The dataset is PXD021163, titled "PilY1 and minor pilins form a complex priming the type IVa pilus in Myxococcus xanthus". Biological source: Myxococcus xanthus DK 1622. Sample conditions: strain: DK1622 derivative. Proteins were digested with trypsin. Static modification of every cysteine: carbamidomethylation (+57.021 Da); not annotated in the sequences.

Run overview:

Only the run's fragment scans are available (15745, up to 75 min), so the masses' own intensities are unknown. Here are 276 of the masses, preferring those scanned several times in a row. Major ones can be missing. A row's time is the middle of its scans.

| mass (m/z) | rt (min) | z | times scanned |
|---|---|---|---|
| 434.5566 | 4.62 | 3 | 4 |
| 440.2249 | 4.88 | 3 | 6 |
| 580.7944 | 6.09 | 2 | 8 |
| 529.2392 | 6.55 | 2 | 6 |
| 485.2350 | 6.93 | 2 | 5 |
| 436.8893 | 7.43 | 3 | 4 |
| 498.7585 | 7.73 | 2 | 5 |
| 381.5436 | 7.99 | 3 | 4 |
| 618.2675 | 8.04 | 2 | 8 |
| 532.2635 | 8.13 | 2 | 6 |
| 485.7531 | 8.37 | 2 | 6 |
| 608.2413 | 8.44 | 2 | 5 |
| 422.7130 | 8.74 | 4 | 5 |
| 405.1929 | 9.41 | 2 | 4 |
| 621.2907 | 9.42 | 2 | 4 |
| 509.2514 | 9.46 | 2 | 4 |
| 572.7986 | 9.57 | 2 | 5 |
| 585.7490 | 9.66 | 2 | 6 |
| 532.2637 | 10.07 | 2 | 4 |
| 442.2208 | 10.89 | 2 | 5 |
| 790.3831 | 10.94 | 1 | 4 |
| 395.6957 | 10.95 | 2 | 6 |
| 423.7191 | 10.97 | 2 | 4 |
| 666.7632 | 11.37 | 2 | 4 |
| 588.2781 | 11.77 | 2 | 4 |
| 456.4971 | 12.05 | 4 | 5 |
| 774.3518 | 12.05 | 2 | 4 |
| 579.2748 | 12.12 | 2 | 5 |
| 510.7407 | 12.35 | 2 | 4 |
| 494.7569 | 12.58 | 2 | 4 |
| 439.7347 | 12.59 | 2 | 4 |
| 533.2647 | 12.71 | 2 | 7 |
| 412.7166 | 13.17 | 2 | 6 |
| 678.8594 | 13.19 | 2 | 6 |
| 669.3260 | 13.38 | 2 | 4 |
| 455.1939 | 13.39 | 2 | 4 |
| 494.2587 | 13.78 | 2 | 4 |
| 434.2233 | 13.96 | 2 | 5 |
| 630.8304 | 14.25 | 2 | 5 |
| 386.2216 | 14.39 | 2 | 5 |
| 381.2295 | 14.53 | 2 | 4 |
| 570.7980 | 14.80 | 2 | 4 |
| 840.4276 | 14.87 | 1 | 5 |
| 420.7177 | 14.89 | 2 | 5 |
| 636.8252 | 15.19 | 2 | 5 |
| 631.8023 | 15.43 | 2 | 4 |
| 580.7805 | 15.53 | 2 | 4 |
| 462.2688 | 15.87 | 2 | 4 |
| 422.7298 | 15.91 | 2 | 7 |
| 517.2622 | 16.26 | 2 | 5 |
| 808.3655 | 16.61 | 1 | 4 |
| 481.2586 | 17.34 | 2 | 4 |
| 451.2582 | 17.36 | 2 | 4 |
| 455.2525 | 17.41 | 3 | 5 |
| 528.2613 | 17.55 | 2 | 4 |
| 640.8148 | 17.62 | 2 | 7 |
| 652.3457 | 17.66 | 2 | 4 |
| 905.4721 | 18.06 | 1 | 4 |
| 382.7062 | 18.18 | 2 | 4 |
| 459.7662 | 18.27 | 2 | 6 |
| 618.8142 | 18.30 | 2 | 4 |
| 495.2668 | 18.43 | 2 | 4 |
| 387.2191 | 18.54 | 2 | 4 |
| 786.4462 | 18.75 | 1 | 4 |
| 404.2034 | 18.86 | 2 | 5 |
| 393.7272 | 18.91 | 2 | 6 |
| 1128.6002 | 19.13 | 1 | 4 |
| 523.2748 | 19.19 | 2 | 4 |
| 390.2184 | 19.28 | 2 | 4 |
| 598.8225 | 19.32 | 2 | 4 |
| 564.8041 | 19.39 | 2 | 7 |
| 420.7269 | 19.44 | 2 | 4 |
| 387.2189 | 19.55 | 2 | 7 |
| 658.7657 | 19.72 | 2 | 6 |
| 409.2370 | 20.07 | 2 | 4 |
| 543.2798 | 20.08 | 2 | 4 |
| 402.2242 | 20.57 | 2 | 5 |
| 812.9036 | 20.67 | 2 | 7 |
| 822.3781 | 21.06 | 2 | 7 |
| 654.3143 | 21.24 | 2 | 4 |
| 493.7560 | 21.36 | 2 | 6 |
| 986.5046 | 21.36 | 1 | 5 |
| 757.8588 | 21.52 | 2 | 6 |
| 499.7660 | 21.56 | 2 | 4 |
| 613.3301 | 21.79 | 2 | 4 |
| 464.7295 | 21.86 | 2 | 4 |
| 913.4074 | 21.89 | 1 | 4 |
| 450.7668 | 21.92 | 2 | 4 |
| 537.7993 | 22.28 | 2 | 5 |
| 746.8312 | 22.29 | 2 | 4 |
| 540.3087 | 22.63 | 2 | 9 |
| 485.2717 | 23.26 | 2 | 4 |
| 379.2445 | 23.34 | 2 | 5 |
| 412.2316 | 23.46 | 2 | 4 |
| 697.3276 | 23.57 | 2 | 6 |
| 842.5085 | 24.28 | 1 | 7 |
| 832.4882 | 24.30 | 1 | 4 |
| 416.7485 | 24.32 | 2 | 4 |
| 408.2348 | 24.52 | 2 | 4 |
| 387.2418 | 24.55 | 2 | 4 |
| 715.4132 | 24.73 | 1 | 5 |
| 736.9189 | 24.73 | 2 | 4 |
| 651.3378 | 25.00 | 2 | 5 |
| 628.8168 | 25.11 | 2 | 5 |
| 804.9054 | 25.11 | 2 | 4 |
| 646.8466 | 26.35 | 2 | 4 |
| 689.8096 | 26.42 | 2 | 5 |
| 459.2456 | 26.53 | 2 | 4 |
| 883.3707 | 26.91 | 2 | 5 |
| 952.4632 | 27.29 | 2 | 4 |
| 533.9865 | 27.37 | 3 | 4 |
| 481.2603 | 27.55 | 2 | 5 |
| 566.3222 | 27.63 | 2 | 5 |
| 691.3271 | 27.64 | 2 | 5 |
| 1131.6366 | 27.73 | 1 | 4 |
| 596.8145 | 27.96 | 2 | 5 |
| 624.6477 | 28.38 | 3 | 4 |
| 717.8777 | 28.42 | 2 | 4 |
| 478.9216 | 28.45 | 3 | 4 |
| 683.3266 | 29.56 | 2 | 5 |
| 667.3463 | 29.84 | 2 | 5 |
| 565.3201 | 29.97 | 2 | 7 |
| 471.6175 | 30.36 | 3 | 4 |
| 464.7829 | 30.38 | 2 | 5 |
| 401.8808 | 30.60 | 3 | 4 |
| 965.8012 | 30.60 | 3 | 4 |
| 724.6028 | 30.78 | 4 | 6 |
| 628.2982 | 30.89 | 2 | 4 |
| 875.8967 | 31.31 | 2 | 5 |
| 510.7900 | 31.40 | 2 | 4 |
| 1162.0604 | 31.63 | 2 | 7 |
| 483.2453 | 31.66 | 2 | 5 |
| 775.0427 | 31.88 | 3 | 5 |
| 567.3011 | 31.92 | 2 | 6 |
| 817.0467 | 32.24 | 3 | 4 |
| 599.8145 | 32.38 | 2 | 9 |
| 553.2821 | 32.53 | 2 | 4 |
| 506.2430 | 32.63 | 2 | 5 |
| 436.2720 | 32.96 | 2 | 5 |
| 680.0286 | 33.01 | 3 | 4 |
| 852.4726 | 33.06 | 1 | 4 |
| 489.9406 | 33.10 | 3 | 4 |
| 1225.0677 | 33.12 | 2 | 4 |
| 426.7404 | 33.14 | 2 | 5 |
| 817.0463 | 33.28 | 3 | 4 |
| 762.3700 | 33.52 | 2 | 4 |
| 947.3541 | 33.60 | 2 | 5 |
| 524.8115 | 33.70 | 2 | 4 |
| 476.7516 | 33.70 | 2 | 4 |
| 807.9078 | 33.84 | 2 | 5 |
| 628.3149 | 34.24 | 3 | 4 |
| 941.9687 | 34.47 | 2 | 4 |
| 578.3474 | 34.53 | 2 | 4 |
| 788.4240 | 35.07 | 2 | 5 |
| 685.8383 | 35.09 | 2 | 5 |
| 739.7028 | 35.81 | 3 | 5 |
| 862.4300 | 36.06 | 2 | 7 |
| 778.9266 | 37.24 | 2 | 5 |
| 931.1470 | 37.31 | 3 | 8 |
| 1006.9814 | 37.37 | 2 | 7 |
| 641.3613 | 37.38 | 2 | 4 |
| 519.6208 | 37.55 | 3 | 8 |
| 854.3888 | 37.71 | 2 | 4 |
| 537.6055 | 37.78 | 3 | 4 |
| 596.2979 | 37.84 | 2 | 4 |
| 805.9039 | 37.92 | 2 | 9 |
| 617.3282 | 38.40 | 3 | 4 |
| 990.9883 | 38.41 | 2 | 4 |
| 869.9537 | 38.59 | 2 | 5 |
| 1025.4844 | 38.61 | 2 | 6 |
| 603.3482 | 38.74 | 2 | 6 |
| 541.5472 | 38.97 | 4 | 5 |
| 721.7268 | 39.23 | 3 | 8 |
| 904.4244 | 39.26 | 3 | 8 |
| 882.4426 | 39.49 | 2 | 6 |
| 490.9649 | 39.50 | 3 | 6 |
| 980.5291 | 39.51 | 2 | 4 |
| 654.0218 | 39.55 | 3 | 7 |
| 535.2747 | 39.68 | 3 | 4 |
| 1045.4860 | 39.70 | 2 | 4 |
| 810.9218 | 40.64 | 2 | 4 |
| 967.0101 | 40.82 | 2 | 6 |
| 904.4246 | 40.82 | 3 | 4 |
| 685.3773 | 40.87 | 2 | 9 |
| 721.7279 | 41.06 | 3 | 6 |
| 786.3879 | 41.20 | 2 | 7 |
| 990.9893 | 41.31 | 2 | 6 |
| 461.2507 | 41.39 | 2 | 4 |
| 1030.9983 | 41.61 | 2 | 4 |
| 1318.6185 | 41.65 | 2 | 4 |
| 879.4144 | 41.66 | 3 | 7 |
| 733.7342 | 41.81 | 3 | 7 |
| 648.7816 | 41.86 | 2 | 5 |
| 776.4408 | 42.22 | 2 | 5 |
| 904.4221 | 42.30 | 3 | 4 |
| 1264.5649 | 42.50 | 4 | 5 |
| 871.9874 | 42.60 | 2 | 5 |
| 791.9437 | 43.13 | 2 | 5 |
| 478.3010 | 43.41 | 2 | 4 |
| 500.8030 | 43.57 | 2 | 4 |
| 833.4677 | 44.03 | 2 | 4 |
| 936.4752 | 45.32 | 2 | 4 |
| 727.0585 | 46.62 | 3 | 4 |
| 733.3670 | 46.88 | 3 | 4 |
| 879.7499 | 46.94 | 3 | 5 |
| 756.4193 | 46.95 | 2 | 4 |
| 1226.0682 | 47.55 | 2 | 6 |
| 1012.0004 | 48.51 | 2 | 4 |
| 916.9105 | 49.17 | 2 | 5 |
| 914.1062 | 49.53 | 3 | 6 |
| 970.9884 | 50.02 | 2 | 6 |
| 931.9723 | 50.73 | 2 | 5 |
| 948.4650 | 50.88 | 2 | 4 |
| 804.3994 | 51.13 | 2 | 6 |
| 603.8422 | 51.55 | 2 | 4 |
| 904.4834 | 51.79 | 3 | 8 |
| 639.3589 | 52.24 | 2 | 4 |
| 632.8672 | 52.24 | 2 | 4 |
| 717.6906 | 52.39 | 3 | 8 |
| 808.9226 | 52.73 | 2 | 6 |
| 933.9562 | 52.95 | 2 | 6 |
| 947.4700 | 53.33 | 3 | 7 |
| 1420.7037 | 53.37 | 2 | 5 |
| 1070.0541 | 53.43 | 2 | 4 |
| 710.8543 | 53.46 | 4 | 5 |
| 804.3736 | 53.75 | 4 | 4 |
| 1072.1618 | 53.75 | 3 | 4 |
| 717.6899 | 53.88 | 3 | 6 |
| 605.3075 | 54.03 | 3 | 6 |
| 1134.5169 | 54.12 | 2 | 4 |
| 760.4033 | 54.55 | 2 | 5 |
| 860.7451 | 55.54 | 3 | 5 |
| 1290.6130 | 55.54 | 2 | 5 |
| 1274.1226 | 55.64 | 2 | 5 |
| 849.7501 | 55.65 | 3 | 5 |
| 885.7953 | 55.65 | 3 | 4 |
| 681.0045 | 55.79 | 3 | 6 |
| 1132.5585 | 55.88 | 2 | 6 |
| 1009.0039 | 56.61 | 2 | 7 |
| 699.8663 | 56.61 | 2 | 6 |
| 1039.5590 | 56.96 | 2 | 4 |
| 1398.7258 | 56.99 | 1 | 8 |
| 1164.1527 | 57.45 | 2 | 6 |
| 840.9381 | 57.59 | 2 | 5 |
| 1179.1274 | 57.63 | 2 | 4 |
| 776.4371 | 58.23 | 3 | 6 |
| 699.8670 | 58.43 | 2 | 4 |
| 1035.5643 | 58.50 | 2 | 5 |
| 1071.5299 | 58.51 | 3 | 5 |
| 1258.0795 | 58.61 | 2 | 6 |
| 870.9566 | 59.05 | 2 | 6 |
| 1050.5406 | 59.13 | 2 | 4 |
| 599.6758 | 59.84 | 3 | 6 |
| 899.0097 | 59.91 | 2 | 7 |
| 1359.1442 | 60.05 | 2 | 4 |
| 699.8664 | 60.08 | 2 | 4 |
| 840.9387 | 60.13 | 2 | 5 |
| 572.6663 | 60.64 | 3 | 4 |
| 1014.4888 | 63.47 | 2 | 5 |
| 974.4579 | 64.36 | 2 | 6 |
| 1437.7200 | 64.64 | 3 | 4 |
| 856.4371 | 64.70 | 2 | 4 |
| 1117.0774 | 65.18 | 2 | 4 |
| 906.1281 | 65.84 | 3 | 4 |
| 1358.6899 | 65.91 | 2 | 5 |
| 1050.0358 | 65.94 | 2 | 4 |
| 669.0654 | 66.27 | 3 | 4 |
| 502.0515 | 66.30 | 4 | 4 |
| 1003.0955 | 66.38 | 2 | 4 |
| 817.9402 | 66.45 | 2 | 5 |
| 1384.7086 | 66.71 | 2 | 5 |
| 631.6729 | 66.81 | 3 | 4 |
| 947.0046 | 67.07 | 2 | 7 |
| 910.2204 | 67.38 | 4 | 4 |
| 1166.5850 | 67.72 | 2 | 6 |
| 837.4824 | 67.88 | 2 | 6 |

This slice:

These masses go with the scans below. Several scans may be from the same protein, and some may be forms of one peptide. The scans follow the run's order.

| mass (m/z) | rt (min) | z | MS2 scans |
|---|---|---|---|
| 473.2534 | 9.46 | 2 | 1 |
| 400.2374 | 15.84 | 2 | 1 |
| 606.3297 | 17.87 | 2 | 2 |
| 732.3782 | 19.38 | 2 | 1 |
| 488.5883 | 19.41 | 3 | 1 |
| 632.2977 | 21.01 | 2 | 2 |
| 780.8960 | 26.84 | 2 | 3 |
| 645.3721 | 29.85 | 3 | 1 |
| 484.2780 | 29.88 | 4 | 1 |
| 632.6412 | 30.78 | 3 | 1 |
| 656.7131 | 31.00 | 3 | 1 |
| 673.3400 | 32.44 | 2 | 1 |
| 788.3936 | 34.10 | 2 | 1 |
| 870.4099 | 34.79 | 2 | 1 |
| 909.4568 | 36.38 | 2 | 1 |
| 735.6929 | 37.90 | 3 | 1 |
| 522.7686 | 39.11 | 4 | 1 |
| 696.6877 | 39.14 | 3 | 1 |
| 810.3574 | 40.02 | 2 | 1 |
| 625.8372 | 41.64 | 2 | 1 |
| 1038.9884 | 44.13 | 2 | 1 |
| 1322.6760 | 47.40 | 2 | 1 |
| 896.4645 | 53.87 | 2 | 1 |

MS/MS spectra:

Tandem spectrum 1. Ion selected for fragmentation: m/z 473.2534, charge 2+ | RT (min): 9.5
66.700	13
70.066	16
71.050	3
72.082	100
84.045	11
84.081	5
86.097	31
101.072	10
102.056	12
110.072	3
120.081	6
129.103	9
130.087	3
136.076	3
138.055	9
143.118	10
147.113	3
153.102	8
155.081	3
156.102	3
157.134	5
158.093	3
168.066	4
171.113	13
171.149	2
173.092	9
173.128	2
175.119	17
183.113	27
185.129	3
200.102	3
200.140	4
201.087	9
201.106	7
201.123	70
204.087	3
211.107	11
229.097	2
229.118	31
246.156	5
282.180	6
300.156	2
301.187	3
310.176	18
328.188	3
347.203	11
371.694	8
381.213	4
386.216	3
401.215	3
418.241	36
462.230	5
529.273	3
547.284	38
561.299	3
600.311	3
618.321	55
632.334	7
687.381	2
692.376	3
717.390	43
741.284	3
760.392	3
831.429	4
Ion assignments: 175.119 [y1 +R] | 246.156 [y2 +A] | 347.203 [y3 +T] | 418.241 [y4 +A] | 547.284 [y5 +E] | 618.321 [y6 +A] | 717.390 [y7 +V] | 229.118 [b2 +EV] | 328.188 [b3 +V] | 158.093 [y1-NH3] | 401.215 [y4-NH3] | 529.273 [y5-H2O] | 600.311 [y6-H2O] | 211.107 [b2-H2O] | 310.176 [b3-H2O] | 381.213 [b4-H2O] | 102.056 [a1] | 201.123 [a2] | 143.118 [int VA-CO] | 155.081 [int AT-H2O] | 171.113 [int VA] | 173.092 [int AT] | 201.087 [int AE] | 300.156 [int VAE] | 72.082 [V immonium] | 84.045 [E-H2O immonium]
First choice: EVVAEATAR
Estimated confidence: 99%
Source protein: Tetratricopeptide repeat protein (MXAN_4208, Q1D4P0)

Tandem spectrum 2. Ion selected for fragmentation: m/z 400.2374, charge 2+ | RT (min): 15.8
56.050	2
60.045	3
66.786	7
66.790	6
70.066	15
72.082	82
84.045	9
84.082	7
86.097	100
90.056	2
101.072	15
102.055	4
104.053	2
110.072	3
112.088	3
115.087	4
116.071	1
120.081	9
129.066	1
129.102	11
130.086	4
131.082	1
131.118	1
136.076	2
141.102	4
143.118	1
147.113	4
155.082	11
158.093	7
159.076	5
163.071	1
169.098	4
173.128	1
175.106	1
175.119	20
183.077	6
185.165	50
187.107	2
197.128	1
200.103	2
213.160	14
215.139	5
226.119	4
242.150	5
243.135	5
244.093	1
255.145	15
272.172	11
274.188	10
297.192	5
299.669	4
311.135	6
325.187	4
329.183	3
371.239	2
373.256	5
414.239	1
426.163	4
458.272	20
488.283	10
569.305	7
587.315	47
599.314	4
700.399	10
Ion assignments: 175.119 [y1 +R] | 272.172 [y2 +P] | 371.239 [y3 +V] | 458.272 [y4 +S] | 587.315 [y5 +E] | 700.399 [y6 +L] | 213.160 [b2 +VL] | 158.093 [y1-NH3] | 255.145 [y2-NH3] | 569.305 [y5-H2O] | 185.165 [a2] | 169.098 [int SV-H2O] | 187.107 [int SV] | 197.128 [int VP] | 215.139 [int LE-CO] | 243.135 [int LE] | 60.045 [S immonium] | 70.066 [P immonium] | 72.082 [V immonium] | 84.045 [E-H2O immonium] | 86.097 [L/I immonium] | 102.055 [E immonium] | 112.088 [R-NH3 immonium]
First choice: VLESVPR
Estimated confidence: 99%
Source protein: Tetratricopeptide repeat protein (MXAN_0032, Q1DGA8)

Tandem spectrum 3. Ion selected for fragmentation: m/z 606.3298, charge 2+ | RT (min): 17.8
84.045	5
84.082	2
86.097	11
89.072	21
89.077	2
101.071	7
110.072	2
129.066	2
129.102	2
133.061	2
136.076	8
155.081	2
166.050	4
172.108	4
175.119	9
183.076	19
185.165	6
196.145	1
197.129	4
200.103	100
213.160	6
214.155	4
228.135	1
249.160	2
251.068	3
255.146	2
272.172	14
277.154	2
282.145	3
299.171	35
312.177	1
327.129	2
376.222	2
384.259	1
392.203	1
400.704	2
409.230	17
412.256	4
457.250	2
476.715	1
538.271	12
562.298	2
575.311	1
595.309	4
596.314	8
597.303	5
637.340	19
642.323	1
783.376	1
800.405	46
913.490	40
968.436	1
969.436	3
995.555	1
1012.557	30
Ion assignments: 175.119 [y1 +R] | 272.172 [y2 +P] | 409.230 [y3 +H] | 538.271 [y4 +E] | 637.340 [y5 +V] | 800.405 [y6 +Y] | 400.704 [y6²⁺] | 913.490 [y7 +L] | 457.250 [y7²⁺] | 1012.557 [y8 +V] | 200.103 [b2 +AQ] | 299.171 [b3 +V] | 412.256 [b4 +L] | 255.146 [y2-NH3] | 392.203 [y3-NH3] | 783.376 [y6-NH3] | 562.298 [y9-NH3²⁺] | 183.076 [b2-NH3] | 282.145 [b3-NH3] | 172.108 [a2] | 384.259 [a4] | 185.165 [int VL-CO] | 213.160 [int VL] | 228.135 [int QV] | 249.160 [int LY-CO] | 277.154 [int LY] | 376.222 [int VLY] | 84.045 [E-H2O immonium] | 86.097 [L/I immonium] | 101.071 [Q immonium] | 110.072 [H immonium] | 136.076 [Y immonium]
First choice: AQVLYVEHPR
Estimated confidence: 99%
Source protein: DUF4139 domain-containing protein (MXAN_0657, Q1DEJ8)

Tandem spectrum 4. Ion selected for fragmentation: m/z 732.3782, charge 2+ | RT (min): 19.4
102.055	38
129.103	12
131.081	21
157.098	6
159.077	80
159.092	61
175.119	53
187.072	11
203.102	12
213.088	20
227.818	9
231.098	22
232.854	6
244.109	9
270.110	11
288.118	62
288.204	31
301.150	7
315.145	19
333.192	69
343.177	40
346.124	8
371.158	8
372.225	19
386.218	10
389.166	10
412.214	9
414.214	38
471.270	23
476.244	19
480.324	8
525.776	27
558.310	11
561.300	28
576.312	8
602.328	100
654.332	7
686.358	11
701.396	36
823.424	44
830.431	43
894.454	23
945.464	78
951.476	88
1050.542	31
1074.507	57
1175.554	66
Ion assignments: 175.119 [y1 +R] | 471.270 [y4 +PQA] | 686.358 [y6 +NT] | 823.424 [y7 +H] | 412.214 [y7²⁺] | 894.454 [y8 +A] | 951.476 [y9 +G] | 476.244 [y9²⁺] | 1050.542 [y10 +V] | 525.776 [y10²⁺] | 561.300 [y11²⁺ +A] | 654.332 [y12²⁺ +W] | 157.098 [b2 +VG] | 343.177 [b3 +W] | 414.214 [b4 +A] | 129.103 [a2] | 386.218 [a4] | 315.145 [int GWA] | 159.092 [W immonium]
First choice: VGWAVGAHNTPQAR
Estimated confidence: 99%
Source protein: Multidrug-efflux transporter (MXAN_7022, Q1CWT8)
Probably mixed in: TGETEDEVGQELR [z=2] - 159.077 [b2] | 288.118 [b3] | 288.204 [y2] | 389.166 [b4] | 602.328 [y5] | 701.396 [y6] | 830.431 [y7] | 945.464 [y8] | 1074.507 [y9] | 1175.554 [y10]

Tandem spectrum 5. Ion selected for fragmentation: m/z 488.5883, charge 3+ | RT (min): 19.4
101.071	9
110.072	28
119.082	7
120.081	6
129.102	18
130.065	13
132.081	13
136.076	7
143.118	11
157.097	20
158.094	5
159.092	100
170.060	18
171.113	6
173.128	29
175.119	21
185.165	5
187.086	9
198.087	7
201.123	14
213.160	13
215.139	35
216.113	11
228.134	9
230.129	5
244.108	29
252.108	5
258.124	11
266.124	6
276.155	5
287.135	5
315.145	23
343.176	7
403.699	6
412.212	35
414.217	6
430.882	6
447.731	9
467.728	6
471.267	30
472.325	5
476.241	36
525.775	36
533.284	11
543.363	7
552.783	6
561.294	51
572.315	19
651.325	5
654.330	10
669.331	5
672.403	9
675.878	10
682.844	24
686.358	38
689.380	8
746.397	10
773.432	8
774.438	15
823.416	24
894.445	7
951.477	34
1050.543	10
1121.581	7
Same neutral mass as scan 4, in a different charge state and at about the same time. Recurring here: that scan's y7²⁺, y8, y9, y9²⁺, y10, y10²⁺, y11²⁺ and y12²⁺.
Ion assignments: 175.119 [y1 +R] | 471.267 [y4 +PQA] | 572.315 [y5 +T] | 686.358 [y6 +N] | 823.416 [y7 +H] | 412.212 [y7²⁺] | 894.445 [y8 +A] | 447.731 [y8²⁺] | 951.477 [y9 +G] | 476.241 [y9²⁺] | 1050.543 [y10 +V] | 525.775 [y10²⁺] | 1121.581 [y11 +A] | 561.294 [y11²⁺] | 654.330 [y12²⁺ +W] | 682.844 [y13²⁺ +G] | 157.097 [b2 +VG] | 343.176 [b3 +W] | 414.217 [b4 +A] | 158.094 [y1-NH3] | 669.331 [y6-NH3] | 403.699 [y7-NH3²⁺] | 467.728 [y9-NH3²⁺] | 552.783 [y11-NH3²⁺] | 129.102 [a2] | 143.118 [int AV-CO] | 171.113 [int AV] | 216.113 [int GW-CO] | 228.134 [int AVG] | 230.129 [int WA-CO] | 244.108 [int GW] | 252.108 [int HN] | 258.124 [int WA] | 266.124 [int GAH] | 315.145 [int GWA] | 101.071 [Q immonium] | 110.072 [H immonium] | 159.092 [W immonium]
First choice: VGWAVGAHNTPQAR
Estimated confidence: 99%
Source protein: Multidrug-efflux transporter (MXAN_7022, Q1CWT8)

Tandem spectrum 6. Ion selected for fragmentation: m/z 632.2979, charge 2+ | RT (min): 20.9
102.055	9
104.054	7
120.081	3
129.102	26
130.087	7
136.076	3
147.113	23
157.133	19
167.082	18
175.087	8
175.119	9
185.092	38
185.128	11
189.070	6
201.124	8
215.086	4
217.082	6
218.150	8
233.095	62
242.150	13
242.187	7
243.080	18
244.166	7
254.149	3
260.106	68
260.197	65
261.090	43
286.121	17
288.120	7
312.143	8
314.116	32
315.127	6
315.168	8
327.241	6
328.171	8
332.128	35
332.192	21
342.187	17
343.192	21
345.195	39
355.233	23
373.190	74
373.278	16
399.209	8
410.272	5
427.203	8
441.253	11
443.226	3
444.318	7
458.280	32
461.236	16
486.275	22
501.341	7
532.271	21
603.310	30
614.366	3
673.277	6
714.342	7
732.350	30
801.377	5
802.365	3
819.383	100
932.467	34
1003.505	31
Ion assignments: 147.113 [y1 +K] | 218.150 [y2 +A] | 332.192 [y3 +N] | 461.236 [y4 +E] | 532.271 [y5 +A] | 603.310 [y6 +A] | 732.350 [y7 +E] | 819.383 [y8 +S] | 932.467 [y9 +L] | 1003.505 [y10 +A] | 261.090 [b2 +EM] | 332.128 [b3 +A] | 129.102 [y1-H2O] | 130.087 [y1-NH3] | 201.124 [y2-NH3] | 315.168 [y3-NH3] | 443.226 [y4-H2O] | 714.342 [y7-H2O] | 801.377 [y8-H2O] | 802.365 [y8-NH3] | 243.080 [b2-H2O] | 314.116 [b3-H2O] | 427.203 [b4-H2O] | 102.055 [a1] | 233.095 [a2] | 157.133 [int AL-CO] | 185.128 [int AL] | 217.082 [int SE] | 288.120 [int SEA] | 104.054 [M immonium]
First choice: EMALSEAAENAK
Estimated confidence: 99%
Source protein: Tetratricopeptide repeat protein (MXAN_4208, Q1D4P0)

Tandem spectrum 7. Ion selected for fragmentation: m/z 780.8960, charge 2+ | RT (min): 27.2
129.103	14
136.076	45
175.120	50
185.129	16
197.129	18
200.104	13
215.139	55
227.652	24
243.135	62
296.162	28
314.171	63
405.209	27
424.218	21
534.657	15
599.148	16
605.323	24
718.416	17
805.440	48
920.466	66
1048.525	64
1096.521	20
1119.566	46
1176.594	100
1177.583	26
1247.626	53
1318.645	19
Ion assignments: 175.120 [y1 +R] | 405.209 [y3 +TE] | 605.323 [y5 +TV] | 718.416 [y6 +L] | 805.440 [y7 +S] | 920.466 [y8 +D] | 1048.525 [y9 +Q] | 1119.566 [y10 +A] | 1176.594 [y11 +G] | 1247.626 [y12 +A] | 1318.645 [y13 +A] | 243.135 [b2 +EL] | 314.171 [b3 +A] | 296.162 [b3-H2O] | 424.218 [b5-H2O] | 215.139 [a2] | 185.129 [int LA] | 200.104 [int AQ]
First choice: ELAAGAQDSLTVTER
Estimated confidence: 99%
Source protein: DUF4139 domain-containing protein (MXAN_0657, Q1DEJ8)

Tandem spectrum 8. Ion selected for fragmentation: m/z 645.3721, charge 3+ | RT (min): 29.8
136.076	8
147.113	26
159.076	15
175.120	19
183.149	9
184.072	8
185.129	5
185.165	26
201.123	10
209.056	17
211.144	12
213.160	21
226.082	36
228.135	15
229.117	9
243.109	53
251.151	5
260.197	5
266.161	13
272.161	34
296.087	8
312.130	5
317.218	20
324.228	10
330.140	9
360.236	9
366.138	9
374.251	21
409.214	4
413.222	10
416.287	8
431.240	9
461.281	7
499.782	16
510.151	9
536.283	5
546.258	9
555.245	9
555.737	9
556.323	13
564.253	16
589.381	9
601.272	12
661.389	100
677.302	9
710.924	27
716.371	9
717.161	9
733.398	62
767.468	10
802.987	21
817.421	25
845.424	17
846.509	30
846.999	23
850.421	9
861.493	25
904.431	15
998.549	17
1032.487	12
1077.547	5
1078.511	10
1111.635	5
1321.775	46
Ion assignments: 175.120 [y1 +R] | 360.236 [y3 +GK] | 733.398 [y6 +PFE] | 861.493 [y7 +K] | 998.549 [y8 +H] | 499.782 [y8²⁺] | 1111.635 [y9 +L] | 556.323 [y9²⁺] | 1321.775 [y11 +PI] | 661.389 [y11²⁺] | 710.924 [y12²⁺ +V] | 767.468 [y13²⁺ +L] | 802.987 [y14²⁺ +A] | 846.509 [y15²⁺ +S] | 243.109 [b2 +NQ] | 330.140 [b3 +S] | 716.371 [y6-NH3] | 226.082 [b2-NH3] | 312.130 [b3-H2O] | 159.076 [int SA] | 183.149 [int PI-CO] | 185.129 [int AL] | 185.165 [int LV-CO] | 211.144 [int PI] | 213.160 [int LV] | 251.151 [int LH] | 266.161 [int HK] | 272.161 [int SAL] | 324.228 [int PIL] | 589.381 [int PILHK]
First choice: NQSALVPILHKPFEGKR
Estimated confidence: 99%
Source protein: DUF4139 domain-containing protein (MXAN_0657, Q1DEJ8)

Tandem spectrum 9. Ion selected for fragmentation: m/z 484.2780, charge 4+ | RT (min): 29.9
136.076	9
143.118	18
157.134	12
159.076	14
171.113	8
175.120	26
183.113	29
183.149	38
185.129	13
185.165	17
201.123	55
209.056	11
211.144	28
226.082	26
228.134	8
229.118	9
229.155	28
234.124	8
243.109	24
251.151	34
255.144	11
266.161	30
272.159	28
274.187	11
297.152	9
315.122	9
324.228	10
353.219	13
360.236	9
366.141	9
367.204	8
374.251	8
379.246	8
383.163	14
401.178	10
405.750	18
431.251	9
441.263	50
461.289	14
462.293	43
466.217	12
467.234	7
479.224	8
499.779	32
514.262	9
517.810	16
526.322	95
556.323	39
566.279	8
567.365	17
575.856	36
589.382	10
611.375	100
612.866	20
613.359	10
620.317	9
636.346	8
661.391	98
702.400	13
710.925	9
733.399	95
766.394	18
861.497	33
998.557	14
Same neutral mass as scan 8, in a different charge state and at about the same time. The peaks in common include scan 8's y3, y6, y7, y8, y8²⁺, y9²⁺, y11²⁺ and y12²⁺.
Ion assignments: 175.120 [y1 +R] | 360.236 [y3 +GK] | 636.346 [y5 +FE] | 733.399 [y6 +P] | 367.204 [y6²⁺] | 861.497 [y7 +K] | 431.251 [y7²⁺] | 998.557 [y8 +H] | 499.779 [y8²⁺] | 556.323 [y9²⁺ +L] | 612.866 [y10²⁺ +I] | 661.391 [y11²⁺ +P] | 441.263 [y11³⁺] | 710.925 [y12²⁺ +V] | 243.109 [b2 +NQ] | 401.178 [b4 +SA] | 514.262 [b5 +L] | 226.082 [b2-NH3] | 383.163 [b4-H2O] | 272.159 [int SAL] | 324.228 [int PIL] | 379.246 [int LHK] | 461.289 [int PILH] | 589.382 [int PILHK]
First choice: NQSALVPILHKPFEGKR
Estimated confidence: 99%
Source protein: DUF4139 domain-containing protein (MXAN_0657, Q1DEJ8)

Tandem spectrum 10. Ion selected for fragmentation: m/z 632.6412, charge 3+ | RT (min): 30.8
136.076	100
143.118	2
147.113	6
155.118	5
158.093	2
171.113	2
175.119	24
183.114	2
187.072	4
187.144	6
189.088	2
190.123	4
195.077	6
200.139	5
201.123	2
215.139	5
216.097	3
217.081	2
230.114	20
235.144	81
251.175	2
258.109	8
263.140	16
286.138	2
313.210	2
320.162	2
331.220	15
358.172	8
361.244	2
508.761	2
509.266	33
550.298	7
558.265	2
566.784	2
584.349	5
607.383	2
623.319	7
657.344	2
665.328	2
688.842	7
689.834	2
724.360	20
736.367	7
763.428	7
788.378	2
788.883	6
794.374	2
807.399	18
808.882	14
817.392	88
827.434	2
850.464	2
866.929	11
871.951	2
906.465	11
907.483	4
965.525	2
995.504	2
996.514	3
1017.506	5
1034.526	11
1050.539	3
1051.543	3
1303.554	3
Ion assignments: 175.119 [y1 +R] | 331.220 [y2 +R] | 657.344 [y5 +PND] | 509.266 [y8²⁺ +TMK] | 566.784 [y9²⁺ +D] | 623.319 [y10²⁺ +L] | 688.842 [y11²⁺ +M] | 724.360 [y12²⁺ +A] | 788.883 [y13²⁺ +E] | 817.392 [y14²⁺ +G] | 866.929 [y15²⁺ +V] | 263.140 [b2 +YV] | 320.162 [b3 +G] | 158.093 [y1-NH3] | 313.210 [y2-H2O] | 558.265 [y9-NH3²⁺] | 808.882 [y14-NH3²⁺] | 235.144 [a2] | 187.072 [int GE] | 189.088 [int DT-CO] | 217.081 [int DT] | 258.109 [int GEA] | 286.138 [int VGE] | 136.076 [Y immonium]
First choice: YVGEAMLDTMKPNDRR
Estimated confidence: 99%
Source protein: DUF4139 domain-containing protein (MXAN_0657, Q1DEJ8)
Probably mixed in: TQQVAADFIDR [z=2] - 230.114 [b2] | 358.172 [b3] | 550.298 [y4] | 665.328 [y5] | 736.367 [y6] | 807.399 [y7] | 906.465 [y8] | 1034.526 [y9]

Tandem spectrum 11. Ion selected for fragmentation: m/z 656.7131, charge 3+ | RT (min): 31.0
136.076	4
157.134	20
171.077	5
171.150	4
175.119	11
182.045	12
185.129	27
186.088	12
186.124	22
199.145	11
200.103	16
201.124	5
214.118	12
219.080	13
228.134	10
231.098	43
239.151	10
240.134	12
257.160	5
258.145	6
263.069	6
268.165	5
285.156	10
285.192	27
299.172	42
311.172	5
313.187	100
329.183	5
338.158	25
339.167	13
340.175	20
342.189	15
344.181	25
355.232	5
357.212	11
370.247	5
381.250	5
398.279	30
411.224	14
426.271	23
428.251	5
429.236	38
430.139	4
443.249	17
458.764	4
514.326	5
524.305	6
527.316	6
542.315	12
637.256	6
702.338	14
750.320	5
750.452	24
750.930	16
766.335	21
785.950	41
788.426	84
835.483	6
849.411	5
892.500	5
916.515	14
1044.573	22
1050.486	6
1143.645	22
Ion assignments: 175.119 [y1 +R] | 788.426 [y8] | 916.515 [y9 +K] | 458.764 [y9²⁺] | 1044.573 [y10 +Q] | 1143.645 [y11 +V] | 785.950 [y16²⁺] | 835.483 [y17²⁺ +V] | 892.500 [y18²⁺ +N] | 185.129 [b2 +LA] | 299.172 [b3 +N] | 157.134 [a2] | 228.134 [int VAG] | 240.134 [int GSL-H2O] | 258.145 [int GSL] | 285.156 [int ANV] | 329.183 [int AGSL] | 357.212 [int GSLV]
First choice: LANVAGSLVVQKPGTATVSR
Estimated confidence: 90%
Source protein: D-beta-D-heptose 7-phosphate kinase (MXAN_4710, Q1D3A1)

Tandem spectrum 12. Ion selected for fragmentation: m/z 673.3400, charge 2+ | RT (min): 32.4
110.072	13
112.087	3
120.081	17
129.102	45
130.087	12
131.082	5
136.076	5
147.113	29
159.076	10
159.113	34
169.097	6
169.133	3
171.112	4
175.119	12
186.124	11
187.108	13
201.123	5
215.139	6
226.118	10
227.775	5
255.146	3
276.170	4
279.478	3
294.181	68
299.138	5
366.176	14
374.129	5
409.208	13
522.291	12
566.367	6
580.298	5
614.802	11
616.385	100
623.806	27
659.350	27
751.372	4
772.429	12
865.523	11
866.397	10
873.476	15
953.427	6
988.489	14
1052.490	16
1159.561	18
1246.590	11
Ion assignments: 147.113 [y1 +K] | 294.181 [y2 +F] | 409.208 [y3 +D] | 522.291 [y4 +L] | 659.350 [y5 +H] | 772.429 [y6 +L] | 873.476 [y7 +T] | 1159.561 [y10 +GND] | 580.298 [y10²⁺] | 1246.590 [y11 +S] | 623.806 [y11²⁺] | 187.108 [b2 +VS] | 1052.490 [b10] | 129.102 [y1-H2O] | 130.087 [y1-NH3] | 276.170 [y2-H2O] | 614.802 [y11-H2O²⁺] | 169.097 [b2-H2O] | 226.118 [b3-H2O] | 159.113 [a2] | 215.139 [int TL] | 366.176 [int HLD] | 374.129 [int SGND] | 110.072 [H immonium] | 120.081 [F immonium]
First choice: VSGNDTLHLDFK
Estimated confidence: 99%
Source protein: DUF4139 domain-containing protein (MXAN_0657, Q1DEJ8)

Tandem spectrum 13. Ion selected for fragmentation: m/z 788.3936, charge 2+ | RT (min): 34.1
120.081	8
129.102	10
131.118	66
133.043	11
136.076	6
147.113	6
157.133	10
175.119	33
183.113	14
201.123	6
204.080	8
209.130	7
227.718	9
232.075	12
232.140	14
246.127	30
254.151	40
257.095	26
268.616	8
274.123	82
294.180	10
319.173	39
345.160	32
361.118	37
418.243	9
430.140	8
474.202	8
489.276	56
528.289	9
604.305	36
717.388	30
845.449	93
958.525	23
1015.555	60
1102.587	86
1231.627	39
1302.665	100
Ion assignments: 175.119 [y1 +R] | 232.140 [y2 +G] | 319.173 [y3 +S] | 418.243 [y4 +V] | 489.276 [y5 +A] | 604.305 [y6 +D] | 717.388 [y7 +L] | 845.449 [y8 +Q] | 958.525 [y9 +I] | 1015.555 [y10 +G] | 1102.587 [y11 +S] | 1231.627 [y12 +E] | 1302.665 [y13 +A] | 274.123 [b2 +LC] | 345.160 [b3 +A] | 474.202 [b4 +E] | 246.127 [a2] | 204.080 [int CA-CO] | 232.075 [int CA] | 361.118 [int CAE] | 133.043 [C(cam) immonium]
First choice: LCAESGIQLDAVSGR
Estimated confidence: 99%
Source protein: D-beta-D-heptose 7-phosphate kinase (MXAN_4710, Q1D3A1)

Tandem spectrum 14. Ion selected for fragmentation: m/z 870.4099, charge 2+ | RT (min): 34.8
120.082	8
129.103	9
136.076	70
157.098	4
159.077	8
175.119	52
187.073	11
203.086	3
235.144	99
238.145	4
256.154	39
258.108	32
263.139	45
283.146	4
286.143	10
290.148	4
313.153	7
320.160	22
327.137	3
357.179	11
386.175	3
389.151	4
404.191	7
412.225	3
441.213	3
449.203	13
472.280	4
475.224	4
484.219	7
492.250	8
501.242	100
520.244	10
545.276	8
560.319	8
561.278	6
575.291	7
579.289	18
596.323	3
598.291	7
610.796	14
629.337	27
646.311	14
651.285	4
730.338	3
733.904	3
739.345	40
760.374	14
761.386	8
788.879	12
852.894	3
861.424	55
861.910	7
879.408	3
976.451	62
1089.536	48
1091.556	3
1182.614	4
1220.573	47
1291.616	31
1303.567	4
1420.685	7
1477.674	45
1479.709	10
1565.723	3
Against scan 10, this peptide measures about 156.10 Da lighter. The peaks in common include that scan's b2, b3 and y1. Shifted by that mass, divided by the ion's charge: scan 10's y5 to 501.242 (y4 here), y10²⁺ to 545.276 (y9²⁺ here), y11²⁺ to 610.796 (y10²⁺ here), y12²⁺ to 646.311 (y11²⁺ here), y14²⁺ to 739.345 (y13²⁺ here).
Ion assignments: 175.119 [y1 +R] | 290.148 [y2 +D] | 404.191 [y3 +N] | 501.242 [y4 +P] | 629.337 [y5 +K] | 760.374 [y6 +M] | 861.424 [y7 +T] | 976.451 [y8 +D] | 1089.536 [y9 +L] | 545.276 [y9²⁺] | 1220.573 [y10 +M] | 610.796 [y10²⁺] | 1291.616 [y11 +A] | 646.311 [y11²⁺] | 1477.674 [y13 +GE] | 739.345 [y13²⁺] | 788.879 [y14²⁺ +V] | 263.139 [b2 +YV] | 320.160 [b3 +G] | 449.203 [b4 +E] | 520.244 [b5 +A] | 651.285 [b6 +M] | 1565.723 [b14] | 386.175 [y3-H2O] | 484.219 [y4-NH3] | 730.338 [y13-H2O²⁺] | 235.144 [a2] | 492.250 [a5] | 129.103 [int VG-CO] | 157.098 [int VG] | 159.077 [int GE-CO] | 187.073 [int GE] | 203.086 [int AM] | 258.108 [int GEA] | 357.179 [int VGEA] | 389.151 [int GEAM] | 136.076 [Y immonium]
First choice: YVGEAMLDTMKPNDR
Estimated confidence: 99%
Source protein: DUF4139 domain-containing protein (MXAN_0657, Q1DEJ8)

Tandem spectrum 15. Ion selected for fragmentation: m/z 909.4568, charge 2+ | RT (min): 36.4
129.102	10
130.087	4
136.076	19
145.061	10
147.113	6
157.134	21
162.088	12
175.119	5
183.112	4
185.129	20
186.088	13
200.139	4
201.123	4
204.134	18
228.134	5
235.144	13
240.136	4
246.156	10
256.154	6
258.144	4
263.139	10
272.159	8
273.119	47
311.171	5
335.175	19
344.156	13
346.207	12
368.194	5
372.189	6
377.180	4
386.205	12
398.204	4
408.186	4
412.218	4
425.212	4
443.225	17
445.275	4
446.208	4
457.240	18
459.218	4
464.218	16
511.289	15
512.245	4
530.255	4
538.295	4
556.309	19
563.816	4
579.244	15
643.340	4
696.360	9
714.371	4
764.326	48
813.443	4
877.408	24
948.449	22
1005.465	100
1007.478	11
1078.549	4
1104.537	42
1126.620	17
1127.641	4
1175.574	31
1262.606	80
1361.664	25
Ion assignments: 147.113 [y1 +K] | 204.134 [y2 +G] | 335.175 [y3 +M] | 464.218 [y4 +E] | 579.244 [y5 +D] | 764.326 [y7 +GQ] | 877.408 [y8 +L] | 948.449 [y9 +A] | 1005.465 [y10 +G] | 1104.537 [y11 +V] | 1175.574 [y12 +A] | 1262.606 [y13 +S] | 1361.664 [y14 +V] | 185.129 [b2 +AL] | 272.159 [b3 +S] | 457.240 [b5 +GQ] | 556.309 [b6 +V] | 643.340 [b7 +S] | 714.371 [b8 +A] | 813.443 [b9 +V] | 129.102 [y1-H2O] | 130.087 [y1-NH3] | 446.208 [y4-H2O] | 311.171 [b4-H2O] | 538.295 [b6-H2O] | 696.360 [b8-H2O] | 157.134 [a2] | 145.061 [int SG] | 183.112 [int LS-H2O] | 186.088 [int GQ] | 200.139 [int QV-CO] | 201.123 [int LS] | 228.134 [int QV] | 240.136 [int LSG-H2O] | 258.144 [int LSG] | 273.119 [int SGQ] | 372.189 [int SGQV] | 386.205 [int LSGQ]
First choice: ALSGQVSAVGALGQDEMGK
Estimated confidence: 99%
Source protein: D-beta-D-heptose 7-phosphate kinase (MXAN_4710, Q1D3A1)

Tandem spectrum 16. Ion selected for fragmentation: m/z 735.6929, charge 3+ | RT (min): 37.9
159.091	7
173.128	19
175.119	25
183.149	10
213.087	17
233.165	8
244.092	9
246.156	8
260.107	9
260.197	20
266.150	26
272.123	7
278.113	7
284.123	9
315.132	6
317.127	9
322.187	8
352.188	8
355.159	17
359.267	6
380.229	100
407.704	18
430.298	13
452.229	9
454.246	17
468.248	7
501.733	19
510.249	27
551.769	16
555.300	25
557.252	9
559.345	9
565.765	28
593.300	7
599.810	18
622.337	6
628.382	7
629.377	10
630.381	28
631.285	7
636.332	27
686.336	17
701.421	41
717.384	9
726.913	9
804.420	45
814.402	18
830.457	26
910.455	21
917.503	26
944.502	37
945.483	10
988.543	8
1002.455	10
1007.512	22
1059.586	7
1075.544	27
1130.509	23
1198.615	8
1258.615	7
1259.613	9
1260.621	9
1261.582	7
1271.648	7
Ion assignments: 260.197 [y2 +LK] | 359.267 [y3 +V] | 430.298 [y4 +A] | 559.345 [y5 +E] | 630.381 [y6 +A] | 701.421 [y7 +A] | 830.457 [y8 +E] | 944.502 [y9 +N] | 1075.544 [y10 +M] | 1260.621 [y12 +GQ] | 555.300 [b5] | 686.336 [b6 +M] | 814.402 [b7 +Q] | 407.704 [b7²⁺] | 1002.455 [b9 +MG] | 501.733 [b9²⁺] | 1130.509 [b10 +Q] | 565.765 [b10²⁺] | 1261.582 [b11 +M] | 631.285 [b11²⁺] | 593.300 [y11-H2O²⁺] | 557.252 [b10-NH3²⁺] | 272.123 [int EAA] | 315.132 [int NEA] | 317.127 [int QMG]
First choice: KAFAHMQMGQMNEAAEAVLK
Estimated confidence: 99%
Source protein: Tetratricopeptide repeat protein (MXAN_4208, Q1D4P0)

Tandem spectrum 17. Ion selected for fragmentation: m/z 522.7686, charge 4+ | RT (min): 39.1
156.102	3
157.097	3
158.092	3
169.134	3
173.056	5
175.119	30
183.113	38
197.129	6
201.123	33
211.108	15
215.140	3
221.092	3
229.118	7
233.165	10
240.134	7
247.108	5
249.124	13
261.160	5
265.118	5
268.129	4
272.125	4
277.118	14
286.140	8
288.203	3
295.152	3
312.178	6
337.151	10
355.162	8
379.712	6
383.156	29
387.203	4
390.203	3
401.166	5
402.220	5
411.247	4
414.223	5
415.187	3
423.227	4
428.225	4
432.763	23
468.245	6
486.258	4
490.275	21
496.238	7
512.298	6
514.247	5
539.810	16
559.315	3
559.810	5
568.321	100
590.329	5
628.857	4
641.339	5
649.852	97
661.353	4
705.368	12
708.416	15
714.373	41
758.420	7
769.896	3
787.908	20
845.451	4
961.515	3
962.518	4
Ion assignments: 175.119 [y1 +R] | 312.178 [y2 +H] | 411.247 [y3 +V] | 512.298 [y4 +T] | 708.416 [y6 +PV] | 432.763 [y7²⁺ +R] | 490.275 [y8²⁺ +D] | 539.810 [y9²⁺ +V] | 568.321 [y10²⁺ +G] | 649.852 [y11²⁺ +Y] | 714.373 [y12²⁺ +E] | 787.908 [y13²⁺ +F] | 229.118 [b2 +EV] | 286.140 [b3 +G] | 401.166 [b4 +D] | 514.247 [b5 +L] | 158.092 [y1-NH3] | 295.152 [y2-NH3] | 962.518 [y8-NH3] | 559.315 [y10-H2O²⁺] | 559.810 [y10-NH3²⁺] | 641.339 [y11-NH3²⁺] | 705.368 [y12-H2O²⁺] | 211.108 [b2-H2O] | 268.129 [b3-H2O] | 383.156 [b4-H2O] | 496.238 [b5-H2O] | 201.123 [a2] | 486.258 [a5] | 157.097 [int VG] | 169.134 [int PV-CO] | 173.056 [int GD] | 197.129 [int PV] | 221.092 [int YG] | 233.165 [int LF-CO] | 249.124 [int FE-CO] | 261.160 [int LF] | 272.125 [int VGD] | 277.118 [int FE] | 390.203 [int LFE] | 428.225 [int GVDR]
First choice: EVGDLFEYGVDRPVTVHR
Estimated confidence: 99%
Source protein: DUF4139 domain-containing protein (MXAN_0657, Q1DEJ8)

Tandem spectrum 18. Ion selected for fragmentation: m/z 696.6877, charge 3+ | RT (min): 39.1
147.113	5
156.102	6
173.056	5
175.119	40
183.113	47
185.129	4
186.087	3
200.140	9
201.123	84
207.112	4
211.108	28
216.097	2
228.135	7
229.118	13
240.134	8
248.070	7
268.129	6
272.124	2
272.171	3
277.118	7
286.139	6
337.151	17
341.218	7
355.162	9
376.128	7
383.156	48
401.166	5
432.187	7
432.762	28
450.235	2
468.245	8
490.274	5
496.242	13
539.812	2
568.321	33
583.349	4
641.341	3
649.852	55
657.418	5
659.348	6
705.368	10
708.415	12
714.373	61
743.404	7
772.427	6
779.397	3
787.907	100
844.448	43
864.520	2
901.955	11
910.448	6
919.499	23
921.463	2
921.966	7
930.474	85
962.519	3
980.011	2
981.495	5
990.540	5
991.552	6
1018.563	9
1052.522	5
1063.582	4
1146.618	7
The same neutral mass as scan 17, at another charge and at about the same time. Recurring here: that scan's y6, y7²⁺, y8²⁺, y9²⁺, y10²⁺, y11²⁺, y12²⁺ and y13²⁺.
Ion assignments: 175.119 [y1 +R] | 708.415 [y6] | 864.520 [y7 +R] | 432.762 [y7²⁺] | 490.274 [y8²⁺ +D] | 539.812 [y9²⁺ +V] | 568.321 [y10²⁺ +G] | 649.852 [y11²⁺ +Y] | 714.373 [y12²⁺ +E] | 787.907 [y13²⁺ +F] | 844.448 [y14²⁺ +L] | 901.955 [y15²⁺ +D] | 930.474 [y16²⁺ +G] | 980.011 [y17²⁺ +V] | 229.118 [b2 +EV] | 286.139 [b3 +G] | 401.166 [b4 +D] | 962.519 [y8-NH3] | 641.341 [y11-NH3²⁺] | 705.368 [y12-H2O²⁺] | 779.397 [y13-NH3²⁺] | 921.463 [y16-H2O²⁺] | 921.966 [y16-NH3²⁺] | 211.108 [b2-H2O] | 268.129 [b3-H2O] | 383.156 [b4-H2O] | 496.242 [b5-H2O] | 201.123 [a2] | 173.056 [int GD] | 272.124 [int VGD] | 277.118 [int FE]
First choice: EVGDLFEYGVDRPVTVHR
Estimated confidence: 99%
Source protein: DUF4139 domain-containing protein (MXAN_0657, Q1DEJ8)

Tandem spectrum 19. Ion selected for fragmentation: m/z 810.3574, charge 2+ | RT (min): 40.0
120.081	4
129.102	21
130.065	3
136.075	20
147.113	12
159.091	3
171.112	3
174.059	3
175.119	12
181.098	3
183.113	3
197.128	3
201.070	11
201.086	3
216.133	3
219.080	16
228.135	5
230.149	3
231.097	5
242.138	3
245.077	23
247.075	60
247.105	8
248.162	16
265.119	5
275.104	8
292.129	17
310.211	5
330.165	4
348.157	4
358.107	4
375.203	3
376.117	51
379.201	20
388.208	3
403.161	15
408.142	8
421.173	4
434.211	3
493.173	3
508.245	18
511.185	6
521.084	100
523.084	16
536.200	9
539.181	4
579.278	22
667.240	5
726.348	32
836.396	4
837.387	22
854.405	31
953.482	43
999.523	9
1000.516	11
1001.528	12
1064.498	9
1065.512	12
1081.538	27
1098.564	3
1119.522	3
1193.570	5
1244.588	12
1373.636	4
Ion assignments: 147.113 [y1 +K] | 248.162 [y2 +T] | 379.201 [y3 +M] | 508.245 [y4 +E] | 579.278 [y5 +A] | 726.348 [y6 +F] | 854.405 [y7 +Q] | 953.482 [y8 +V] | 1081.538 [y9 +Q] | 1244.588 [y10 +Y] | 1373.636 [y11 +E] | 247.075 [b2 +MD] | 376.117 [b3 +E] | 539.181 [b4 +Y] | 667.240 [b5 +Q] | 129.102 [y1-H2O] | 230.149 [y2-H2O] | 836.396 [y7-H2O] | 837.387 [y7-NH3] | 1064.498 [y9-NH3] | 358.107 [b3-H2O] | 219.080 [a2] | 511.185 [a4] | 201.086 [int AE] | 228.135 [int QV] | 245.077 [int DE] | 292.129 [int YQ] | 348.157 [int FAE] | 375.203 [int VQF] | 403.161 [int EYQ-H2O] | 408.142 [int DEY] | 421.173 [int EYQ] | 536.200 [int DEYQ] | 120.081 [F immonium] | 136.075 [Y immonium]
First choice: MDEYQVQFAEMTK
Estimated confidence: 99%
Source protein: Tetratricopeptide repeat protein (MXAN_4208, Q1D4P0)

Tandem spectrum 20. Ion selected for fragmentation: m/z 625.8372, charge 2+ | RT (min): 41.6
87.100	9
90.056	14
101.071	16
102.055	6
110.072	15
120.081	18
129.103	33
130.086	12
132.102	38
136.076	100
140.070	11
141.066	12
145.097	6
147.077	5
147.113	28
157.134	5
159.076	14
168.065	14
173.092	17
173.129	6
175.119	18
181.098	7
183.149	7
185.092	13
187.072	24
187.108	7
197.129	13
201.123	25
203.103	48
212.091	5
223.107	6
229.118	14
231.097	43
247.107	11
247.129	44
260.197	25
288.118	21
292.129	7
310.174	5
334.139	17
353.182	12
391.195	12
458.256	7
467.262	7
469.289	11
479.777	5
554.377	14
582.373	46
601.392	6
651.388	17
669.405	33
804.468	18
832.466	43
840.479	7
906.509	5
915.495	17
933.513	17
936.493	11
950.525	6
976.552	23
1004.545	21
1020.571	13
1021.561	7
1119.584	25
Ion assignments: 132.102 [y1 +L] | 247.129 [y2 +D] | 469.289 [b4] | 582.373 [b5 +L] | 669.405 [b6 +S] | 832.466 [b7 +Y] | 933.513 [b8 +T] | 467.262 [b8²⁺] | 1004.545 [b9 +A] | 1119.584 [b10 +D] | 229.118 [y2-H2O] | 651.388 [b6-H2O] | 458.256 [b8-H2O²⁺] | 554.377 [a5] | 804.468 [a7] | 976.552 [a9] | 288.118 [int TAD] | 101.071 [Q immonium] | 136.076 [Y immonium]
First choice: RIQALSYTADL
Estimated confidence: 90%
Source protein: DUF4139 domain-containing protein (MXAN_0657, Q1DEJ8)

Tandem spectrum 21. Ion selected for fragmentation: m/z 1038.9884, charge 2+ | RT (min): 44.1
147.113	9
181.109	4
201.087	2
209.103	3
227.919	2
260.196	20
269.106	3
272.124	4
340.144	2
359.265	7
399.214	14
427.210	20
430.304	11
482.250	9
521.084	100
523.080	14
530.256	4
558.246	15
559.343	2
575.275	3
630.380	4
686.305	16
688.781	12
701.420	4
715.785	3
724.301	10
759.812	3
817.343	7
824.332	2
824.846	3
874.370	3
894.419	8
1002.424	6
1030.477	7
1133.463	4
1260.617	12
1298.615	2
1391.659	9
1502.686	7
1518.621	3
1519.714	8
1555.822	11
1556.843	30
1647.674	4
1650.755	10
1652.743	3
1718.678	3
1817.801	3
Against scan 16, this peptide measures about 128.09 Da lighter. Recurring here: that scan's y2, y3, y4, y5, y6, y7 and y12. Moved by the same mass: scan 16's b5 to 427.210 (b4 here), b6 to 558.246 (b5 here), b7 to 686.305 (b6 here), b9 to 874.370 (b8 here), b10 to 1002.424 (b9 here).
Ion assignments: 147.113 [y1 +K] | 260.196 [y2 +L] | 359.265 [y3 +V] | 430.304 [y4 +A] | 559.343 [y5 +E] | 630.380 [y6 +A] | 701.420 [y7 +A] | 1260.617 [y12] | 1391.659 [y13 +M] | 1519.714 [y14 +Q] | 1650.755 [y15 +M] | 894.419 [y16²⁺ +H] | 427.210 [b4] | 558.246 [b5 +M] | 686.305 [b6 +Q] | 817.343 [b7 +M] | 874.370 [b8 +G] | 1002.424 [b9 +Q] | 1133.463 [b10 +M] | 688.781 [b12²⁺ +NE] | 724.301 [b13²⁺ +A] | 1518.621 [b14 +A] | 759.812 [b14²⁺] | 1647.674 [b15 +E] | 824.332 [b15²⁺] | 1718.678 [b16 +A] | 1817.801 [b17 +V] | 1502.686 [y14-NH3] | 715.785 [b13-NH3²⁺] | 399.214 [a4] | 530.256 [a5] | 1030.477 [p-NH3²⁺] | 181.109 [int AH-CO] | 201.087 [int EA] | 209.103 [int AH] | 269.106 [int HM] | 272.124 [int EAA] | 340.144 [int AHM]
First choice: AFAHMQMGQMNEAAEAVLK
Estimated confidence: 99%
Source protein: Tetratricopeptide repeat protein (MXAN_4208, Q1D4P0)

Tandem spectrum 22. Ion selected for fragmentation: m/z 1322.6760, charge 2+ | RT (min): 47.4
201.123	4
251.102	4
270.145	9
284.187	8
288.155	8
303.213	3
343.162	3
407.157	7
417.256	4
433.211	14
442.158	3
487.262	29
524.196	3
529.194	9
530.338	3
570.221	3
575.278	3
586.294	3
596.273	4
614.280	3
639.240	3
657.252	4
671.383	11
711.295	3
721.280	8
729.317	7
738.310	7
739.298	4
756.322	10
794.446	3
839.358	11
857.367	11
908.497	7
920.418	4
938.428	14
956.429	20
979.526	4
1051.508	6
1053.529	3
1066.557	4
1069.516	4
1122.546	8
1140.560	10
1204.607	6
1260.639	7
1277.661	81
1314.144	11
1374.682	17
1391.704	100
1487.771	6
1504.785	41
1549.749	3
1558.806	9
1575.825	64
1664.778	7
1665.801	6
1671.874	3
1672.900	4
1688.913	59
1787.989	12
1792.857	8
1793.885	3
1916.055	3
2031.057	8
Ion assignments: 303.213 [y2 +KR] | 417.256 [y3 +N] | 530.338 [y4 +L] | 794.446 [y6 +TY] | 908.497 [y7 +N] | 979.526 [y8 +A] | 1066.557 [y9 +S] | 1277.661 [y11 +PN] | 1391.704 [y12 +N] | 1504.785 [y13 +I] | 1575.825 [y14 +A] | 1688.913 [y15 +I] | 1787.989 [y16 +V] | 1916.055 [y17 +Q] | 2031.057 [y18 +D] | 201.123 [b2 +SL] | 288.155 [b3 +S] | 614.280 [b5 +YY] | 729.317 [b6 +D] | 857.367 [b7 +Q] | 956.429 [b8 +V] | 1069.516 [b9 +I] | 1140.560 [b10 +A] | 1665.801 [b15] | 1260.639 [y11-NH3] | 1374.682 [y12-NH3] | 1487.771 [y13-NH3] | 1558.806 [y14-NH3] | 1671.874 [y15-NH3] | 270.145 [b3-H2O] | 433.211 [b4-H2O] | 596.273 [b5-H2O] | 711.295 [b6-H2O] | 839.358 [b7-H2O] | 938.428 [b8-H2O] | 1051.508 [b9-H2O] | 1122.546 [b10-H2O] | 1314.144 [p-NH3²⁺] | 251.102 [int SY] | 343.162 [int DQV] | 407.157 [int YDQ] | 442.158 [int YYD] | 529.194 [int SYYD] | 570.221 [int YYDQ]
First choice: SLSYYDQVIAINPNSANTYLNKR
Estimated confidence: 99%
Source protein: Tetratricopeptide repeat protein (MXAN_4208, Q1D4P0)

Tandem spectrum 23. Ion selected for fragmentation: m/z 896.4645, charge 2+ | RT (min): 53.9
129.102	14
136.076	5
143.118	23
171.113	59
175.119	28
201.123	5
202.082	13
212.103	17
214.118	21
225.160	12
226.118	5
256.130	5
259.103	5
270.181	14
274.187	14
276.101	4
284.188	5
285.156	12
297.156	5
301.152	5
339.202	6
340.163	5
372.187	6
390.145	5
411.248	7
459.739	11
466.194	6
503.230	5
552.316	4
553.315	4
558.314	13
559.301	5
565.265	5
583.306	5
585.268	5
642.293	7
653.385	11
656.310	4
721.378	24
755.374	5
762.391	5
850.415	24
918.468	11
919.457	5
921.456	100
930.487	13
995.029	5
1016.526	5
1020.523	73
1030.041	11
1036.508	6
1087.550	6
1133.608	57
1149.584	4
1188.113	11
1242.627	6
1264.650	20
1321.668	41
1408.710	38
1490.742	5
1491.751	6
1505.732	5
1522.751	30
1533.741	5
Ion assignments: 175.119 [y1 +R] | 274.187 [y2 +V] | 411.248 [y3 +H] | 558.314 [y4 +F] | 721.378 [y5 +Y] | 850.415 [y6 +E] | 921.456 [y7 +A] | 1020.523 [y8 +V] | 1133.608 [y9 +L] | 1264.650 [y10 +M] | 1321.668 [y11 +G] | 1408.710 [y12 +S] | 1522.751 [y13 +N] | 171.113 [b2 +VA] | 270.181 [b3 +V] | 1505.732 [y13-NH3] | 642.293 [b7-NH3] | 755.374 [b8-NH3] | 143.118 [a2] | 202.082 [int NS] | 214.118 [int VN] | 259.103 [int NSG] | 276.101 [int SGM] | 285.156 [int AVN] | 301.152 [int VNS] | 372.187 [int AVNS] | 390.145 [int NSGM] | 136.076 [Y immonium]
First choice: VAVNSGMLVAEYFHVR
Estimated confidence: 99%
Source protein: DUF4139 domain-containing protein (MXAN_0657, Q1DEJ8)

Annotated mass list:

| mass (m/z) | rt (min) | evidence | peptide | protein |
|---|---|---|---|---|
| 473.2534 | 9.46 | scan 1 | EVVAEATAR | Tetratricopeptide repeat protein (Q1D4P0) |
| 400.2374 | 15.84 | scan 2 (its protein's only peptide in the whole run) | VLESVPR | Tetratricopeptide repeat protein (Q1DGA8) (rests on one peptide) |
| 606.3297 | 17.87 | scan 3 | AQVLYVEHPR | DUF4139 domain-containing protein (Q1DEJ8) |
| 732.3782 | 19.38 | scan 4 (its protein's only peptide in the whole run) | VGWAVGAHNTPQAR | Multidrug-efflux transporter (Q1CWT8) (rests on one peptide) |
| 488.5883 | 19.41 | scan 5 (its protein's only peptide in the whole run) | VGWAVGAHNTPQAR | Multidrug-efflux transporter (Q1CWT8) (rests on one peptide) |
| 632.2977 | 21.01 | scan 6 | EMALSEAAENAK | Tetratricopeptide repeat protein (Q1D4P0) |
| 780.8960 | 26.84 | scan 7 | ELAAGAQDSLTVTER | DUF4139 domain-containing protein (Q1DEJ8) |
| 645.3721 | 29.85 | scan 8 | NQSALVPILHKPFEGKR | DUF4139 domain-containing protein (Q1DEJ8) |
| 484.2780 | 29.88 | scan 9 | NQSALVPILHKPFEGKR | DUF4139 domain-containing protein (Q1DEJ8) |
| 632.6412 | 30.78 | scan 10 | YVGEAMLDTMKPNDRR | DUF4139 domain-containing protein (Q1DEJ8) |
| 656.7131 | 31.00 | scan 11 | LANVAGSLVVQKPGTATVSR | D-beta-D-heptose 7-phosphate kinase (Q1D3A1) |
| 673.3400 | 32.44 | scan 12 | VSGNDTLHLDFK | DUF4139 domain-containing protein (Q1DEJ8) |
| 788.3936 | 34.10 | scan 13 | LCAESGIQLDAVSGR | D-beta-D-heptose 7-phosphate kinase (Q1D3A1) |
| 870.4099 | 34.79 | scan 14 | YVGEAMLDTMKPNDR | DUF4139 domain-containing protein (Q1DEJ8) |
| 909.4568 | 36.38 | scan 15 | ALSGQVSAVGALGQDEMGK | D-beta-D-heptose 7-phosphate kinase (Q1D3A1) |
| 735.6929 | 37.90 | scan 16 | KAFAHMQMGQMNEAAEAVLK | Tetratricopeptide repeat protein (Q1D4P0) |
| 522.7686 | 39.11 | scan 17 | EVGDLFEYGVDRPVTVHR | DUF4139 domain-containing protein (Q1DEJ8) |
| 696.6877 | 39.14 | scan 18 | EVGDLFEYGVDRPVTVHR | DUF4139 domain-containing protein (Q1DEJ8) |
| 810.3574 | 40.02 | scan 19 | MDEYQVQFAEMTK | Tetratricopeptide repeat protein (Q1D4P0) |
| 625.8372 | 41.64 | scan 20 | RIQALSYTADL | DUF4139 domain-containing protein (Q1DEJ8) |
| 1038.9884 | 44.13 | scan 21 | AFAHMQMGQMNEAAEAVLK | Tetratricopeptide repeat protein (Q1D4P0) |
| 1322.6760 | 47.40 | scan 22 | SLSYYDQVIAINPNSANTYLNKR | Tetratricopeptide repeat protein (Q1D4P0) |
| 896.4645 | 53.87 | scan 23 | VAVNSGMLVAEYFHVR | DUF4139 domain-containing protein (Q1DEJ8) |

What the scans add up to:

- Scans 1, 6, 16, 19, 21 and 22: 6 peptides of Tetratricopeptide repeat protein (MXAN_4208, Q1D4P0). These scans cover residues 70-89, 166-188, 203-214, 217-225 and 233-245 of its 261 residues.
- Scans 3, 7, 8, 9, 10, 12, 14, 17, 18, 20 and 23: 9 peptides of DUF4139 domain-containing protein (MXAN_0657, Q1DEJ8). These scans cover residues 39-50, 357-391, 431-446, 472-487, 500-509, 534-548 and 671-681 of its 681 residues.
- Scans 11, 13 and 15: 3 peptides of D-beta-D-heptose 7-phosphate kinase (MXAN_4710, Q1D3A1). These scans cover residues 65-83, 88-102 and 298-317 of its 328 residues.